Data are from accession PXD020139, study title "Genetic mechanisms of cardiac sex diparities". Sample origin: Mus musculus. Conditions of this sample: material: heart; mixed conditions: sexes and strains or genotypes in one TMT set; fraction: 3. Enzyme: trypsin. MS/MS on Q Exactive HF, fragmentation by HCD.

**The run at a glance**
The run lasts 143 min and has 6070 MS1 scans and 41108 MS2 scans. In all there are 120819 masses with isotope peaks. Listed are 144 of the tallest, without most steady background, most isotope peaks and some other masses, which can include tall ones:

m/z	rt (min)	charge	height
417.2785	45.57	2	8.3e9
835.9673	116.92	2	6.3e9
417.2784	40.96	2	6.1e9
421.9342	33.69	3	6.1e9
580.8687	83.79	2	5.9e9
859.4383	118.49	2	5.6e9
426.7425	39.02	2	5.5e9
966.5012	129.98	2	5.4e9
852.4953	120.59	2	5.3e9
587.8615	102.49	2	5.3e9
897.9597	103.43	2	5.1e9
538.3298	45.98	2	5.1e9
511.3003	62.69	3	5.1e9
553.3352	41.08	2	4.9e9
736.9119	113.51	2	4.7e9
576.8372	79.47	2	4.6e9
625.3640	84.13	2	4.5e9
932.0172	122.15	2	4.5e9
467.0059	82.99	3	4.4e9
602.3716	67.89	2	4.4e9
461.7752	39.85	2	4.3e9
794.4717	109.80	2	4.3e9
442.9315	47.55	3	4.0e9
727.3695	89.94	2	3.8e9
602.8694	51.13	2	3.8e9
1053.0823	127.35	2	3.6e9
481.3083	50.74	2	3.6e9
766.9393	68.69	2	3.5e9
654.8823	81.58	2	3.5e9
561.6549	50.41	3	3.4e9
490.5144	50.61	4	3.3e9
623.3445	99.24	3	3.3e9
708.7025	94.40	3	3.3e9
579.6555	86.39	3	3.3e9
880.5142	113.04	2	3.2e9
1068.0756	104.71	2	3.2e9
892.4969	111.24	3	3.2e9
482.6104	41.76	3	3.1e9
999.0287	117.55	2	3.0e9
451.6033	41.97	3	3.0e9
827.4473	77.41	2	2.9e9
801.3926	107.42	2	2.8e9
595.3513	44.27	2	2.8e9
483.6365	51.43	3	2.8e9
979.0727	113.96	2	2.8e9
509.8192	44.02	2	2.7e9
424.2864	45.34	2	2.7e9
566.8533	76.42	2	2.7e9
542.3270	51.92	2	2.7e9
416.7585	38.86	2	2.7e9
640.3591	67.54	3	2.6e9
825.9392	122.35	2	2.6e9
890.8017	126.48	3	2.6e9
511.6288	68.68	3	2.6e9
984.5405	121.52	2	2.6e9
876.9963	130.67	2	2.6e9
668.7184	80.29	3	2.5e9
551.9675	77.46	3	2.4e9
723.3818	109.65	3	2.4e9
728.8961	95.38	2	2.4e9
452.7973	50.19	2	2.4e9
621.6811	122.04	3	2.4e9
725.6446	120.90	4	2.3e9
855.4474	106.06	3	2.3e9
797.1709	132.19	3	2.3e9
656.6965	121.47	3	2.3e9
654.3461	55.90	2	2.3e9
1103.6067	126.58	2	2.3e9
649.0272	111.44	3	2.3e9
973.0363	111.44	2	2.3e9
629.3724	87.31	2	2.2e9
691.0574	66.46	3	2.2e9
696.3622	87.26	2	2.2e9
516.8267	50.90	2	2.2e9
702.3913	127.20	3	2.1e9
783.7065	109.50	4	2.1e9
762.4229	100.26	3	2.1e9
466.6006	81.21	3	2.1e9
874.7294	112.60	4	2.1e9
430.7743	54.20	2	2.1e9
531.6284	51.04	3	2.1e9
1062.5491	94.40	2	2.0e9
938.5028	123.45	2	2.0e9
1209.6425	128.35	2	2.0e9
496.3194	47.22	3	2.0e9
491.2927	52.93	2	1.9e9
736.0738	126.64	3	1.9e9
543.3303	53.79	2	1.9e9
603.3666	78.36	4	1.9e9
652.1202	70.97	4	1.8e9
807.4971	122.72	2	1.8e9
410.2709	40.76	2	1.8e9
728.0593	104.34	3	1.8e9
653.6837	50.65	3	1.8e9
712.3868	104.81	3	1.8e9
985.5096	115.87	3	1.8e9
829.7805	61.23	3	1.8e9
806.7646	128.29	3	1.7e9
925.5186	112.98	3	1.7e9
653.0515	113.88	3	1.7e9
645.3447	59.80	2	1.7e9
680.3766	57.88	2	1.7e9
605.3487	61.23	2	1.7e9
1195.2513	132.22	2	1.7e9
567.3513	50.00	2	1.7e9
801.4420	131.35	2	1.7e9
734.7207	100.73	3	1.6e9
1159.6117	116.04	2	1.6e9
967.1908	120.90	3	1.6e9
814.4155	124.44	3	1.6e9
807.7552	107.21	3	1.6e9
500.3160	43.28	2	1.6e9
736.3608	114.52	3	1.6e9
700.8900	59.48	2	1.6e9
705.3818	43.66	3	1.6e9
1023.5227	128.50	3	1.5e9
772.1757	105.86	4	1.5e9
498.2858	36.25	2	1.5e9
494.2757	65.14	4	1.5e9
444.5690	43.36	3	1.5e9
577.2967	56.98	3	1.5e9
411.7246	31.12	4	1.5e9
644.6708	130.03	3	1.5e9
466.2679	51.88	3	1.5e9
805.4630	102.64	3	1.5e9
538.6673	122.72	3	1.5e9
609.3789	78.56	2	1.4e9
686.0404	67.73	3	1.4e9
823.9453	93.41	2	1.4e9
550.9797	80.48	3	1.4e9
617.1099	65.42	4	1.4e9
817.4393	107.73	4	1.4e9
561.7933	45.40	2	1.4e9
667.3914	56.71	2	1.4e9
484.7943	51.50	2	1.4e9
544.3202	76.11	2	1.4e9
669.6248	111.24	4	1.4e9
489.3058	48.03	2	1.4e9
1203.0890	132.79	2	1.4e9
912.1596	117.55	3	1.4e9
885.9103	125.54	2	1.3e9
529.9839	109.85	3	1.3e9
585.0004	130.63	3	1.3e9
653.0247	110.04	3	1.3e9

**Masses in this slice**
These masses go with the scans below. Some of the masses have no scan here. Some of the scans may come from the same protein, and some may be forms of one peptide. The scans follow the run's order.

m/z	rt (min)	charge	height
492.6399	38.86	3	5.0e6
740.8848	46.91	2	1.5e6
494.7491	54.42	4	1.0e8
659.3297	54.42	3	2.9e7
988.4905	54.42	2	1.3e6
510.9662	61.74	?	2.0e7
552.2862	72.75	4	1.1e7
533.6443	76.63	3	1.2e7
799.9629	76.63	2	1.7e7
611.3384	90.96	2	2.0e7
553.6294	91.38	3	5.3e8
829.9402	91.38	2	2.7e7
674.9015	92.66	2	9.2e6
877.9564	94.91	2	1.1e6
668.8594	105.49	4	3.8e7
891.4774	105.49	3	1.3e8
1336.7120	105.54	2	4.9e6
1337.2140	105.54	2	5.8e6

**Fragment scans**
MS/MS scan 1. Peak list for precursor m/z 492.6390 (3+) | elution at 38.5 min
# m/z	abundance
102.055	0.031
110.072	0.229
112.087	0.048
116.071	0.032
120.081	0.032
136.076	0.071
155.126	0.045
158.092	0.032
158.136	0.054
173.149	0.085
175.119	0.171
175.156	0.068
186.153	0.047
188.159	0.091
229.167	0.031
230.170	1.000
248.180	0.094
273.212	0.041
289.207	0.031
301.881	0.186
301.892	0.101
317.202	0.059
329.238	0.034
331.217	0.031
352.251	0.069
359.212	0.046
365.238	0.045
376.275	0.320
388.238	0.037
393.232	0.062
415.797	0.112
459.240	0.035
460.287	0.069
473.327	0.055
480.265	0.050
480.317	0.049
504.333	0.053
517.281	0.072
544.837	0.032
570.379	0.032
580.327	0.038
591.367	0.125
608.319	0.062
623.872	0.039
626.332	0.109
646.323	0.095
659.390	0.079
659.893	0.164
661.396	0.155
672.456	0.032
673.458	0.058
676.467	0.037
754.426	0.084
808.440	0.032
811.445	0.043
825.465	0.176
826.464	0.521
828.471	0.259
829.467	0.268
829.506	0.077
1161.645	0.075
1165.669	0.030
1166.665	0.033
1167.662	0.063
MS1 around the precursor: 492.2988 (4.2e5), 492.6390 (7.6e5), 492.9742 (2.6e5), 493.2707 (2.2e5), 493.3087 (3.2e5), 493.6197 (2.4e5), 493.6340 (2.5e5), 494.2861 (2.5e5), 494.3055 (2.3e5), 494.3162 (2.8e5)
Candidates, best first:
* [TMT6plex]-SAEEPK[TMT6plex]K[TMT6plex]: 90%
From: Heterochromatin protein 1-binding protein 3 (Hp1bp3, Q3TEA8)
Matched peaks:
mz,ion
102.055,imm(E)
230.170,cleaved tag
289.207,a1+
317.202,b1+
376.275,y1+
388.238,b2+
415.797,y3++
480.317,y4++
517.281,b3+
544.837,y5++
646.323,b4+

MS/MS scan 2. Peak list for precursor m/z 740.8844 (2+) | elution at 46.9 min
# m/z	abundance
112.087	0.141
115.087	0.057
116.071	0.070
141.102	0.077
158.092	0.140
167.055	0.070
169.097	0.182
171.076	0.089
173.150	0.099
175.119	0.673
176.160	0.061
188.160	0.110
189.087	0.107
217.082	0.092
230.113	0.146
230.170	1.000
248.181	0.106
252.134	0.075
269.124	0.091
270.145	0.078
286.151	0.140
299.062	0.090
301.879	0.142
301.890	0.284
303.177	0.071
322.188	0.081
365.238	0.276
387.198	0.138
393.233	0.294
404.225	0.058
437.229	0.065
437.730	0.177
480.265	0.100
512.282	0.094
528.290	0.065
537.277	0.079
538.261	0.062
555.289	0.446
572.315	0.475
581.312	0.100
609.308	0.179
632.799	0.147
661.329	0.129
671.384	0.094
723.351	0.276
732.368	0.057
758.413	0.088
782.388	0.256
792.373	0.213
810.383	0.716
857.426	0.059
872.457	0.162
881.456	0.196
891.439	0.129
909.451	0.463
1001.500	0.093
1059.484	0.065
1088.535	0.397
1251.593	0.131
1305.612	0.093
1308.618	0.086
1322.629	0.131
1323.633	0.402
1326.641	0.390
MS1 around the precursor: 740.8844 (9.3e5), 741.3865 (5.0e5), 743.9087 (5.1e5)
Candidates, best first:
* [TMT6plex]-YSENSVPATQR: 99%
From: Gene model 561, (NCBI) (Smim26, Q3V460)
Matched peaks:
mz,ion
112.087,imm(R-NH3)
141.102,internal PA-CO
158.092,y1-NH3+
169.097,internal PA
175.119,y1+
189.087,internal SE-CO
217.082,internal SE
230.113,internal TQ
230.170,cleaved tag
252.134,internal PAT-H2O
270.145,internal PAT
286.151,y2-NH3+
303.177,y2+
365.238,a1+
387.198,y3-NH3+
393.233,b1+
404.225,y3+
480.265,b2+
555.289,y5-NH3+
572.315,y5+
581.312,a3+
609.308,b3+
671.384,y6+
723.351,b4+
732.368,precursor-NH3++
758.413,y7+
782.388,a5+
792.373,b5-H2O+
810.383,b5+
872.457,y8+
881.456,a6+
891.439,b6-H2O+
909.451,b6+
1001.500,y9+
1088.535,y10+

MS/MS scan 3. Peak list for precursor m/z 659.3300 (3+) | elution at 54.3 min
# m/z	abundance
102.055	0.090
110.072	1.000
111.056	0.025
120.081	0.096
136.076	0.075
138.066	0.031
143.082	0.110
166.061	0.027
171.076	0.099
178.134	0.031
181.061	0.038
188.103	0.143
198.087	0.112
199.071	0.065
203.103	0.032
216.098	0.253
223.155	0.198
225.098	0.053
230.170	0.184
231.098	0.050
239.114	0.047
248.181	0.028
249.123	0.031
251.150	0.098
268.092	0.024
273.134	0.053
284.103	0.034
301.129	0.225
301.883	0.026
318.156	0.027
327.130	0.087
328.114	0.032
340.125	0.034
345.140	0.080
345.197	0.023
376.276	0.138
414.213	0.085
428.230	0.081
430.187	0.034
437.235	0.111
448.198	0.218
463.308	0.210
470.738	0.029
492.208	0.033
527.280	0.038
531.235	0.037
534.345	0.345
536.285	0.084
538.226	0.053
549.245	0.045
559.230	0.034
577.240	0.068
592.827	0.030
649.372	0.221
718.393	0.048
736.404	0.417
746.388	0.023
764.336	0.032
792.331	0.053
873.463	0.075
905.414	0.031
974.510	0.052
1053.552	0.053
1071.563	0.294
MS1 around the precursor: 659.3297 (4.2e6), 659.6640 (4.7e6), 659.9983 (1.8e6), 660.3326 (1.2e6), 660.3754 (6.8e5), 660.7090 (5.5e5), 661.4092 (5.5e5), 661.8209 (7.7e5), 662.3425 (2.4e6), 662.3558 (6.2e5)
Candidates, best first:
* NTEFYHIPTHSDASK[TMT6plex]: 99%
From: PDZ and LIM domain protein 5 (Pdlim5, Q8CI51)
Matched peaks:
mz,ion
102.055,imm(E)
110.072,imm(H)
120.081,imm(F)
136.076,imm(Y)
188.103,a2+
198.087,b2-H2O+
199.071,b2-NH3+
203.103,internal TE-CO
216.098,b2+
223.155,y2-H2O++
225.098,internal HS
230.170,cleaved tag
231.098,internal TE
239.114,internal TH
251.150,internal HI
273.134,internal YH-CO
301.129,internal YH
327.130,b3-H2O+
328.114,b3-NH3+
340.125,internal HSD
345.140,b3+
376.276,y1+
414.213,internal YHI
428.230,y6-H2O++
437.235,y6++
448.198,internal FYH
463.308,y2+
492.208,b4+
527.280,y8-H2O++
534.345,y3+
536.285,y8++
538.226,internal PTHSD
577.240,internal EFYH
592.827,y9++
649.372,y4+
718.393,y5-H2O+
736.404,y5+
764.336,a6+
792.331,b6+
873.463,y6+
905.414,b7+
974.510,y7+
1053.552,y8-H2O+
1071.563,y8+

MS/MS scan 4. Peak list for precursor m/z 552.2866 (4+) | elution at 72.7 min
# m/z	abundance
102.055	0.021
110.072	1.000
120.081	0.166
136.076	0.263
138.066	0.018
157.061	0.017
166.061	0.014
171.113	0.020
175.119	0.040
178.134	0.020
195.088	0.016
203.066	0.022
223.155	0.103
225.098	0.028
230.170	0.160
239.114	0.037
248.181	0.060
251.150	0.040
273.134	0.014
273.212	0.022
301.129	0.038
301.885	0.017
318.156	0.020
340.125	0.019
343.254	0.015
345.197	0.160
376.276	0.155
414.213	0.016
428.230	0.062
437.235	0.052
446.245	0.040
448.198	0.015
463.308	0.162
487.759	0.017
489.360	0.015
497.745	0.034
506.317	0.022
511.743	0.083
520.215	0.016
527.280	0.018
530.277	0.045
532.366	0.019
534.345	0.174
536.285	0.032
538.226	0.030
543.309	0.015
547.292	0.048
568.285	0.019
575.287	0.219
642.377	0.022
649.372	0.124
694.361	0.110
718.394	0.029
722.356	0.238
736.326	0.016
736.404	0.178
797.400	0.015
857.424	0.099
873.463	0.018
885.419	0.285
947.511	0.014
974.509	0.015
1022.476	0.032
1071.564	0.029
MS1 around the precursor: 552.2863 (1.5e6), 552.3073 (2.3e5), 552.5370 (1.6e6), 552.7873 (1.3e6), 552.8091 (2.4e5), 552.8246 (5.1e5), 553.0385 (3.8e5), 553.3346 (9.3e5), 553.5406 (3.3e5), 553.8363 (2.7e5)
Against scan 3, the neutral mass is about 230.15 Da heavier. The peaks in common include that scan's y3+, y4+, y5+, y6+, y6++, y7+, y8+ and y8++. Moved by the same mass: that scan's b2+ to 446.245, b3+ to 575.287, b4+ to 722.356, b6+ to 1022.476.
Candidates, best first:
* [TMT6plex]-N[Deamidated]TEFYHIPTHSDASK[TMT6plex]: 99%
From: PDZ and LIM domain protein 5 (Pdlim5, Q8CI51)
Matched peaks:
mz,ion
102.055,imm(E)
110.072,imm(H)
120.081,imm(F)
136.076,imm(Y)
203.066,internal SD
223.155,y2-H2O++
225.098,internal HS
230.170,cleaved tag
239.114,internal TH
251.150,internal HI
273.134,internal YH-CO
301.129,internal YH
340.125,internal HSD
345.197,b1+
376.276,y1+
414.213,internal YHI
428.230,b2-H2O+
437.235,y6++
446.245,b2+
448.198,internal FYH
463.308,y2+
487.759,y7++
511.743,b6++
527.280,y8-H2O++
534.345,y3+
536.285,y8++
538.226,internal PTHSD
547.292,a3+
568.285,b7++
575.287,b3+
649.372,y4+
694.361,a4+
718.394,y5-H2O+
722.356,b4+
736.404,y5+
857.424,a5+
873.463,y6+
885.419,b5+
974.509,y7+
1022.476,b6+
1071.564,y8+

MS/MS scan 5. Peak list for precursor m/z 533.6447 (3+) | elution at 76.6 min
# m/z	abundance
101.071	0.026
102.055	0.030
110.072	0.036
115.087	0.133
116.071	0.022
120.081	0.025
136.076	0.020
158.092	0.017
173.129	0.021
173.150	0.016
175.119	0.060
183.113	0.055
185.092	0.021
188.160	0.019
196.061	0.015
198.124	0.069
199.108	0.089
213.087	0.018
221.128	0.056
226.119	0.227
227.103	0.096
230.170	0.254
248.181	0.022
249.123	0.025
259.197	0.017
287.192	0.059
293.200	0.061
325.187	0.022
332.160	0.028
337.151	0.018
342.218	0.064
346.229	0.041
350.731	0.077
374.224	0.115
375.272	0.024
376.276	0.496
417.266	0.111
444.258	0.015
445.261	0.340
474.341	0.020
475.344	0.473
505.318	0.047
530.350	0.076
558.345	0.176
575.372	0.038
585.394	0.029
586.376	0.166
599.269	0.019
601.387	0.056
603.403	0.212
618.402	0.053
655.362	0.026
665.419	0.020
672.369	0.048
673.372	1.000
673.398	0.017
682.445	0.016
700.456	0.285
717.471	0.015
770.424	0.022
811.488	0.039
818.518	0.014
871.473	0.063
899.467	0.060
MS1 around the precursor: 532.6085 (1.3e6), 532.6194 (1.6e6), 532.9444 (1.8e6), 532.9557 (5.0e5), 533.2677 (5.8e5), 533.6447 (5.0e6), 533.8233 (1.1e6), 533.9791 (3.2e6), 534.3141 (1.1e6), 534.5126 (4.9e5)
Candidates, best first:
* [TMT6plex]-GSALDPEPQVK[TMT6plex]: 99%
From: Heterochromatin protein 1-binding protein 3 (Hp1bp3, Q3TEA8)
Matched peaks:
mz,ion
101.071,imm(Q)
102.055,imm(E)
185.092,internal DP-CO
198.124,internal PQ-CO
199.108,internal PE-CO
213.087,internal DP
226.119,internal PQ
227.103,internal PE
230.170,cleaved tag
259.197,a1+
287.192,b1+
325.187,internal PQV
342.218,y4-NH3++
346.229,a2+
350.731,y4++
374.224,b2+
376.276,y1+
417.266,a3+
445.261,b3+
475.344,y2+
530.350,a4+
558.345,b4+
585.394,y3-H2O+
586.376,y3-NH3+
603.403,y3+
655.362,b5-H2O+
673.372,b5+
682.445,y4-H2O+
700.456,y4+
770.424,b6+
811.488,y5-H2O+
871.473,a7+
899.467,b7+

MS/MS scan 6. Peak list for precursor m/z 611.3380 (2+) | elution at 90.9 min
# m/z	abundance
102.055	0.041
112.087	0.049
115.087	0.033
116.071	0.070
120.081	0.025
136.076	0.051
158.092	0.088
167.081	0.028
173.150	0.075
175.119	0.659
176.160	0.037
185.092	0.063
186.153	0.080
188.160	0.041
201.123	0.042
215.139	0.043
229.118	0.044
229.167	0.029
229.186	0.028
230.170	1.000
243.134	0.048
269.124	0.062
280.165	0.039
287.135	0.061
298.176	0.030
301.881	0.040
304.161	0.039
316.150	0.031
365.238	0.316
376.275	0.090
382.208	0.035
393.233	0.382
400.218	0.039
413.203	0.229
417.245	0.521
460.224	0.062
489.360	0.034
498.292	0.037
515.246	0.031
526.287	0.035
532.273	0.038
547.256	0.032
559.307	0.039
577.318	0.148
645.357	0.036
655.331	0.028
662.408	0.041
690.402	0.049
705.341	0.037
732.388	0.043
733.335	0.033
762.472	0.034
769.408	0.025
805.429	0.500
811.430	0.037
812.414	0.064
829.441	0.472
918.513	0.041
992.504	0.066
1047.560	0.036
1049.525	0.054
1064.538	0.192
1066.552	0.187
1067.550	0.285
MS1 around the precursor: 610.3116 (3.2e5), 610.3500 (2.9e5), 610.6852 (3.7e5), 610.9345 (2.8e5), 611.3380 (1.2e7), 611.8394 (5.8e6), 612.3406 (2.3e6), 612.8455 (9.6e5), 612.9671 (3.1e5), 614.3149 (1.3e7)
Candidates, best first:
* [TMT6plex]-YPSLDLER: 99%
From: a variant or close relative of Heterochromatin protein 1-binding protein 3 (Hp1bp3, Q3TEA8)
Matched peaks:
mz,ion
102.055,imm(E)
112.087,imm(R-NH3)
136.076,imm(Y)
158.092,y1-NH3+
167.081,internal PS-H2O
175.119,y1+
185.092,internal PS
201.123,internal SL
215.139,internal LE-CO
229.118,internal LD
230.170,cleaved tag
243.134,internal LE
280.165,internal PSL-H2O
287.135,y2-NH3+
298.176,internal PSL
304.161,y2+
316.150,internal SLD
365.238,a1+
393.233,b1+
400.218,y3-NH3+
413.203,internal PSLD
417.245,y3+
515.246,y4-NH3+
526.287,internal PSLDL
532.273,y4+
559.307,b3-H2O+
577.318,b3+
645.357,y5+
655.331,internal PSLDLE
662.408,a4+
690.402,b4+
732.388,y6+
805.429,b5+
811.430,y7-H2O+
812.414,y7-NH3+
829.441,y7+
918.513,b6+
1047.560,b7+

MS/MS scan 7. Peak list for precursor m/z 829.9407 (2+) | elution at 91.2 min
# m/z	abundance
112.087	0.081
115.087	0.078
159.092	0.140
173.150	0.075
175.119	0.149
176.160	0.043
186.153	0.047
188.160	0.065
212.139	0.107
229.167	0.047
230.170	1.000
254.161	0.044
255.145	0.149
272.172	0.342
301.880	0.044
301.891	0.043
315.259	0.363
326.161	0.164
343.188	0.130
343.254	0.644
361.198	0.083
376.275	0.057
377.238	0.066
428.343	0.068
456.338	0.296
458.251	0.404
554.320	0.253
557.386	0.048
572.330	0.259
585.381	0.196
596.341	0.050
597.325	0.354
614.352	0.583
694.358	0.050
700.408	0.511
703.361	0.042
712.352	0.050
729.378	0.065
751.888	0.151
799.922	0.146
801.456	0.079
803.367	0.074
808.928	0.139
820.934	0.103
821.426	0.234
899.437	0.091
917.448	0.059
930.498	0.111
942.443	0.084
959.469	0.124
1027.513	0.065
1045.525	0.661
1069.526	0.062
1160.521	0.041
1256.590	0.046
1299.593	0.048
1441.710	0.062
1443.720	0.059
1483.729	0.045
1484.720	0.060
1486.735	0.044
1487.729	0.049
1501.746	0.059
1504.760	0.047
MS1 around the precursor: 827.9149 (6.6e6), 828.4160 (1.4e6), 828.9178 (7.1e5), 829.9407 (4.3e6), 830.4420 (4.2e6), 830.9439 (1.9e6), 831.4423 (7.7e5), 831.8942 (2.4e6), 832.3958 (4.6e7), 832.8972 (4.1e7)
Candidates, best first:
* [TMT6plex]-LIEDTEDWRPR: 99%
From: PDZ and LIM domain protein 5 (Pdlim5, Q8CI51)
Matched peaks:
mz,ion
112.087,imm(R-NH3)
159.092,imm(W)
175.119,y1+
230.170,cleaved tag
254.161,y2-H2O+
255.145,y2-NH3+
272.172,y2+
315.259,a1+
343.188,internal WR
343.254,b1+
428.343,a2+
456.338,b2+
557.386,a3+
585.381,b3+
596.341,y4-H2O+
597.325,y4-NH3+
614.352,y4+
694.358,b9++
700.408,b4+
712.352,y5-NH3+
729.378,y5+
801.456,b5+
820.934,precursor-H2O++
821.426,precursor-NH3++
930.498,b6+
942.443,y7-NH3+
959.469,y7+
1027.513,b7-H2O+
1045.525,b7+
1299.593,y10-NH3+

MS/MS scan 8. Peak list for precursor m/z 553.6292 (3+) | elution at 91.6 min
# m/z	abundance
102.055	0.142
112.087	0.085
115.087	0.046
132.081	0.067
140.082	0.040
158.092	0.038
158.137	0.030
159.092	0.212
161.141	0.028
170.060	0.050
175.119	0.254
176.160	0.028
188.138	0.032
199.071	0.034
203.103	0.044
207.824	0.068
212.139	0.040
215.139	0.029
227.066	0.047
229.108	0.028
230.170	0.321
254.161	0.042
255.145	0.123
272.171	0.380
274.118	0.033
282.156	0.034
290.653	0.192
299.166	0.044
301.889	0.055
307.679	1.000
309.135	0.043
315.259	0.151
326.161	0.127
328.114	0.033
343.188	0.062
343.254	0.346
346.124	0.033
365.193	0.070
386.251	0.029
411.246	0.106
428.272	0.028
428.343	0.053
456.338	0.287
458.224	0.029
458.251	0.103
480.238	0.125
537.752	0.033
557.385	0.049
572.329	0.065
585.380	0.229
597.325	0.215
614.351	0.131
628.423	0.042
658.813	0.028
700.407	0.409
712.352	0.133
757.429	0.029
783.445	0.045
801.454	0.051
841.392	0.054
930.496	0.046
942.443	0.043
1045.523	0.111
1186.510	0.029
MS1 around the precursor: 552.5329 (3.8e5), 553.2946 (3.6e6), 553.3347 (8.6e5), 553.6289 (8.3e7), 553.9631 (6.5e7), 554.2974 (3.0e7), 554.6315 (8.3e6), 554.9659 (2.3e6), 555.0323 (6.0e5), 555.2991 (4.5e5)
The same neutral mass as scan 7, in a different charge state and at about the same time. Shared peaks include that scan's b3+, b4+, b5+, b6+, b7+, y1+, y2+ and y4+.
Candidates, best first:
* [TMT6plex]-LIEDTEDWRPR: 99%
From: PDZ and LIM domain protein 5 (Pdlim5, Q8CI51)
Matched peaks:
mz,ion
102.055,imm(E)
112.087,imm(R-NH3)
158.092,y1-NH3+
159.092,imm(W)
175.119,y1+
230.170,cleaved tag
254.161,y2-H2O+
255.145,y2-NH3+
272.171,y2+
299.166,y4-NH3++
307.679,y4++
315.259,a1+
328.114,internal EDT-H2O
343.188,internal WR
343.254,b1+
346.124,internal EDT
365.193,y5++
411.246,y3-NH3+
428.272,y3+
428.343,a2+
456.338,b2+
480.238,y7++
537.752,y8++
557.385,a3+
585.380,b3+
597.325,y4-NH3+
614.351,y4+
658.813,y10++
700.407,b4+
712.352,y5-NH3+
783.445,b5-H2O+
801.454,b5+
841.392,y6-NH3+
930.496,b6+
942.443,y7-NH3+
1045.523,b7+
1186.510,y9-NH3+

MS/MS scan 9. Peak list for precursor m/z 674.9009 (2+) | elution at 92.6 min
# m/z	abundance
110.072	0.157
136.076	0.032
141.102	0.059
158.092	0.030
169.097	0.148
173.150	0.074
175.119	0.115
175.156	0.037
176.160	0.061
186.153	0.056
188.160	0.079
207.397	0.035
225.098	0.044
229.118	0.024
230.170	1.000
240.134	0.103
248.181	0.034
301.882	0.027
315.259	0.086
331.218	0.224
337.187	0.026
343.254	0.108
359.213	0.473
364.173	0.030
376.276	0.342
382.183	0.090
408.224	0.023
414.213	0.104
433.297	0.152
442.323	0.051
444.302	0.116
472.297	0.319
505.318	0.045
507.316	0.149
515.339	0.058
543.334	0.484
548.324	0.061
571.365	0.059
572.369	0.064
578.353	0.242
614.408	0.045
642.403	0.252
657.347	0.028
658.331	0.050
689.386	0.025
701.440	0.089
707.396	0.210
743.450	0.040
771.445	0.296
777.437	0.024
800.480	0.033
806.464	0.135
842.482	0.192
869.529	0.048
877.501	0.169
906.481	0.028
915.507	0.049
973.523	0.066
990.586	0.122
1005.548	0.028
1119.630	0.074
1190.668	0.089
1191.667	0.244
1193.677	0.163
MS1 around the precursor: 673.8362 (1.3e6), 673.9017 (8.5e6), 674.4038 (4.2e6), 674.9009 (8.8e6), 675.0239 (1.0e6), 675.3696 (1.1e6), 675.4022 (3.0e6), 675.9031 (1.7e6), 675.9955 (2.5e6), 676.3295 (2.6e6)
Candidates, best first:
* [TMT6plex]-ELAVEAMK[TMT6plex]: 99%
From: Filamin-binding LIM protein 1 (Fblim1, Q71FD7)
Matched peaks:
mz,ion
229.118,internal VE
230.170,cleaved tag
331.218,a1+
359.213,b1+
376.276,y1+
444.302,a2+
472.297,b2+
507.316,y2+
515.339,a3+
543.334,b3+
578.353,y3+
614.408,a4+
642.403,b4+
689.386,y4-H2O+
707.396,y4+
743.450,a5+
771.445,b5+
806.464,y5+
842.482,b6+
877.501,y6+
973.523,b7+
990.586,y7+

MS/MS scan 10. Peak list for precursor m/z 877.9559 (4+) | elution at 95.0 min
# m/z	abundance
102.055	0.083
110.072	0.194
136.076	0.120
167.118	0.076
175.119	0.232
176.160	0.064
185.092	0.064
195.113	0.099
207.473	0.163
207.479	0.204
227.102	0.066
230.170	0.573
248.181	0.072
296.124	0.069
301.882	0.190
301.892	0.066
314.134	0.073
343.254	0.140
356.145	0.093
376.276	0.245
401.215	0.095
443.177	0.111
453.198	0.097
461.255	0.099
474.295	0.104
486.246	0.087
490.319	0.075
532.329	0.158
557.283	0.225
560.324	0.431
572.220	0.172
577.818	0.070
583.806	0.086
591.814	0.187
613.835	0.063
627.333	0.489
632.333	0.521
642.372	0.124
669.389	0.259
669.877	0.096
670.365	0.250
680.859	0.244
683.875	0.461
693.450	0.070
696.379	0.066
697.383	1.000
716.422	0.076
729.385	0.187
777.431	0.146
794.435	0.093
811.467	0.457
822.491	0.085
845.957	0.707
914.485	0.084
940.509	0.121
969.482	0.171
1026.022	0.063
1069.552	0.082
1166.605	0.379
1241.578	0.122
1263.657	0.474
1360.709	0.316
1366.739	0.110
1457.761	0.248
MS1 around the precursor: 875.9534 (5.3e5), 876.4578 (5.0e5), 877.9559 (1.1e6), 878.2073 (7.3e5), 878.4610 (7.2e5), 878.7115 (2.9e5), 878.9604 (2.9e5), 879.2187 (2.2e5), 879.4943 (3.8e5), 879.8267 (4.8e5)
Candidates, best first:
* [TMT6plex]-GSSVHPPPGHAIPSEEELPPPPEEPVTLPER isolated at M+1: 99%
From: Filamin-binding LIM protein 1 (Fblim1, Q71FD7)
Matched peaks:
mz,ion
102.055,imm(E)
110.072,imm(H)
167.118,internal PP-CO
175.119,y1+
185.092,internal PS
195.113,internal PP
227.102,internal PE
230.170,cleaved tag
296.124,internal PSE-H2O
314.134,internal PSE
356.145,internal PEE
401.215,y3+
443.177,internal PSEE
453.198,internal PPEE
461.255,b3+
486.246,internal PPPGH
532.329,a4+
557.283,internal PPPGHA
560.324,b4+
572.220,internal PSEEE
583.806,y10++
591.814,b10++
627.333,b11++
632.333,y11++
669.389,a5+
680.859,y12++
683.875,b12++
697.383,b5+
729.385,y13++
794.435,b6+
811.467,y7+
940.509,y8+
969.482,b17++
1026.022,b18++
1069.552,y9+
1166.605,y10+
1263.657,y11+
1360.709,y12+
1366.739,b12+
1457.761,y13+

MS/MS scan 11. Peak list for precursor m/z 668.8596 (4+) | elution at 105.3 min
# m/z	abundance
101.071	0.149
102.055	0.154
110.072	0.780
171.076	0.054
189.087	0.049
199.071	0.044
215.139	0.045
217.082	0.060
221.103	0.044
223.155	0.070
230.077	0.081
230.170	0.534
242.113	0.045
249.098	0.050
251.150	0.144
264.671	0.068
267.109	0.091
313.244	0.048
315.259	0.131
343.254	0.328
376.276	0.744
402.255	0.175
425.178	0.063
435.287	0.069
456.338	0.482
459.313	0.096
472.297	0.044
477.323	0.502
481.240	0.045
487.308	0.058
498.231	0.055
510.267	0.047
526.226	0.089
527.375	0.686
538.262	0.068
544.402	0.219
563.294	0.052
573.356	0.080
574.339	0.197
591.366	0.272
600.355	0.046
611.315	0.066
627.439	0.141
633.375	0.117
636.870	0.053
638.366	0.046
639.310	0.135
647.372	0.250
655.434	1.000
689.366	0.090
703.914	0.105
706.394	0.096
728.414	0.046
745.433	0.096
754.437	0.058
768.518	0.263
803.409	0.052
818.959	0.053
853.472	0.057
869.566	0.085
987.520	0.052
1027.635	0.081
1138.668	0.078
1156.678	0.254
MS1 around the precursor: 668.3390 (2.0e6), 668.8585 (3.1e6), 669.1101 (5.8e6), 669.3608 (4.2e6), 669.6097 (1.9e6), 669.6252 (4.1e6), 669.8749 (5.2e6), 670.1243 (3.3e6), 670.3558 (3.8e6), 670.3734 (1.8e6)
Candidates, best first:
* [TMT6plex]-ILAQITGTEHLTESENDNTK[TMT6plex]: 99%
From: PDZ and LIM domain protein 5 (Pdlim5, Q8CI51)
Matched peaks:
mz,ion
101.071,imm(Q)
102.055,imm(E)
110.072,imm(H)
189.087,internal ES-CO
199.071,internal ES-H2O
215.139,internal IT
217.082,internal ES
223.155,internal HL-CO
230.077,internal ND
230.170,cleaved tag
249.098,internal EH-H2O
251.150,internal HL
267.109,internal EH
315.259,a1+
343.254,b1+
376.276,y1+
425.178,internal GTEH
456.338,b2+
459.313,y2-H2O+
477.323,y2+
481.240,internal TEHL
527.375,b3+
573.356,y3-H2O+
574.339,y3-NH3+
591.366,y3+
627.439,a4+
638.366,b10-H2O++
647.372,b10++
655.434,b4+
689.366,y4-NH3+
703.914,b11++
706.394,y4+
745.433,b12-H2O++
754.437,b12++
768.518,b5+
803.409,y5-NH3+
818.959,b13++
853.472,b14-H2O++
869.566,b6+
1027.635,b8+
1138.668,b9-H2O+
1156.678,b9+

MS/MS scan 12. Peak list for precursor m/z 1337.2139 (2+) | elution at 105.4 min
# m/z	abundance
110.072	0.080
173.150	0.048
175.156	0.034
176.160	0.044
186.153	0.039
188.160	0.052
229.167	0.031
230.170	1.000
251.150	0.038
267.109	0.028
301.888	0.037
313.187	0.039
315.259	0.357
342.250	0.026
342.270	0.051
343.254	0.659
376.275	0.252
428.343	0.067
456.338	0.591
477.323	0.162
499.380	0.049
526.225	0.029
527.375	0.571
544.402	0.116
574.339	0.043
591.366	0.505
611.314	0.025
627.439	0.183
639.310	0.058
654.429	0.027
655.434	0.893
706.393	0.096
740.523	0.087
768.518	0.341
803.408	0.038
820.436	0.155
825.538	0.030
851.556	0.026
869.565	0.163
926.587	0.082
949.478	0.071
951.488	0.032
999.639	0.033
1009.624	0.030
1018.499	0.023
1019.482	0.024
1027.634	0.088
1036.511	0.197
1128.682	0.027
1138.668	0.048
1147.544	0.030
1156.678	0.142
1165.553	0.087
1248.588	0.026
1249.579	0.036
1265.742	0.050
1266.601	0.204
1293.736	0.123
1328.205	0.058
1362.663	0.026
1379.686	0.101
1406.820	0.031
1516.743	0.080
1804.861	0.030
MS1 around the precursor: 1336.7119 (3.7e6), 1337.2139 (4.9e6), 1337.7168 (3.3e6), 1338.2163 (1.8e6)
Candidates, best first:
* [TMT6plex]-ILAQITGTEHLTESENDNTK[TMT6plex] isolated at M+1: 99%
From: PDZ and LIM domain protein 5 (Pdlim5, Q8CI51)
Matched peaks:
mz,ion
110.072,imm(H)
230.170,cleaved tag
251.150,internal HL
267.109,internal EH
313.187,internal LAQ
315.259,a1+
343.254,b1+
376.275,y1+
428.343,a2+
456.338,b2+
477.323,y2+
499.380,a3+
527.375,b3+
574.339,y3-NH3+
591.366,y3+
627.439,a4+
655.434,b4+
706.393,y4+
740.523,a5+
768.518,b5+
803.408,y5-NH3+
820.436,y5+
851.556,b6-H2O+
869.565,b6+
926.587,b7+
949.478,y6+
999.639,a8+
1009.624,b8-H2O+
1018.499,y7-H2O+
1019.482,y7-NH3+
1027.634,b8+
1036.511,y7+
1128.682,a9+
1138.668,b9-H2O+
1147.544,y8-H2O+
1156.678,b9+
1165.553,y8+
1248.588,y9-H2O+
1249.579,y9-NH3+
1265.742,a10+
1266.601,y9+
1293.736,b10+
1328.205,precursor-NH3++
1362.663,y10-NH3+
1379.686,y10+
1406.820,b11+
1516.743,y11+

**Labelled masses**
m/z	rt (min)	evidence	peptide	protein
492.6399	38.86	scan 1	[TMT6plex]-SAEEPK[TMT6plex]K[TMT6plex]	Hp1bp3
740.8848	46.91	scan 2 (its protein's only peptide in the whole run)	[TMT6plex]-YSENSVPATQR	Smim26 (rests on one peptide)
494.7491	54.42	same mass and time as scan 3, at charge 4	NTEFYHIPTHSDASK[TMT6plex]	Pdlim5
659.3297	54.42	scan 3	NTEFYHIPTHSDASK[TMT6plex]	Pdlim5
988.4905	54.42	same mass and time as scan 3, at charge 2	NTEFYHIPTHSDASK[TMT6plex]	Pdlim5
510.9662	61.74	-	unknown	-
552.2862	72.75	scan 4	[TMT6plex]-N[Deamidated]TEFYHIPTHSDASK[TMT6plex]	Pdlim5
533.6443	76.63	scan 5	[TMT6plex]-GSALDPEPQVK[TMT6plex]	Hp1bp3
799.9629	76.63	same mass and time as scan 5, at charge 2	[TMT6plex]-GSALDPEPQVK[TMT6plex]	Hp1bp3
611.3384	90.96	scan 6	[TMT6plex]-YPSLDLER	a variant or close relative of Hp1bp3
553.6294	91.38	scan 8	[TMT6plex]-LIEDTEDWRPR	Pdlim5
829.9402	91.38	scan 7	[TMT6plex]-LIEDTEDWRPR	Pdlim5
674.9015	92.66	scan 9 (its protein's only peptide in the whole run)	[TMT6plex]-ELAVEAMK[TMT6plex]	Fblim1 (rests on one peptide)
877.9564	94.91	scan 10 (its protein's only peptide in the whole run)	[TMT6plex]-GSSVHPPPGHAIPSEEELPPPPEEPVTLPER isolated at M+1	Fblim1 (rests on one peptide)
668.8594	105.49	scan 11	[TMT6plex]-ILAQITGTEHLTESENDNTK[TMT6plex]	Pdlim5
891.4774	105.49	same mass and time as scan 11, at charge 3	[TMT6plex]-ILAQITGTEHLTESENDNTK[TMT6plex]	Pdlim5
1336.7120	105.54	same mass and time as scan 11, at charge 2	[TMT6plex]-ILAQITGTEHLTESENDNTK[TMT6plex]	Pdlim5
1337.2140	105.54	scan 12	[TMT6plex]-ILAQITGTEHLTESENDNTK[TMT6plex] isolated at M+1	Pdlim5

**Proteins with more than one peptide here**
- Scans 1, 5 and 6: 3 peptides of Heterochromatin protein 1-binding protein 3 (Hp1bp3, Q3TEA8) or of its close relatives.
- Scans 3, 4, 7, 8, 11 and 12: 3 peptides of PDZ and LIM domain protein 5 (Pdlim5, Q8CI51). These scans cover residues 247-261, 264-274 and 285-304 of its 591 residues.
- Scans 9 and 10: 2 peptides of Filamin-binding LIM protein 1 (Fblim1, Q71FD7). These scans cover residues 148-178 and 196-203 of its 375 residues.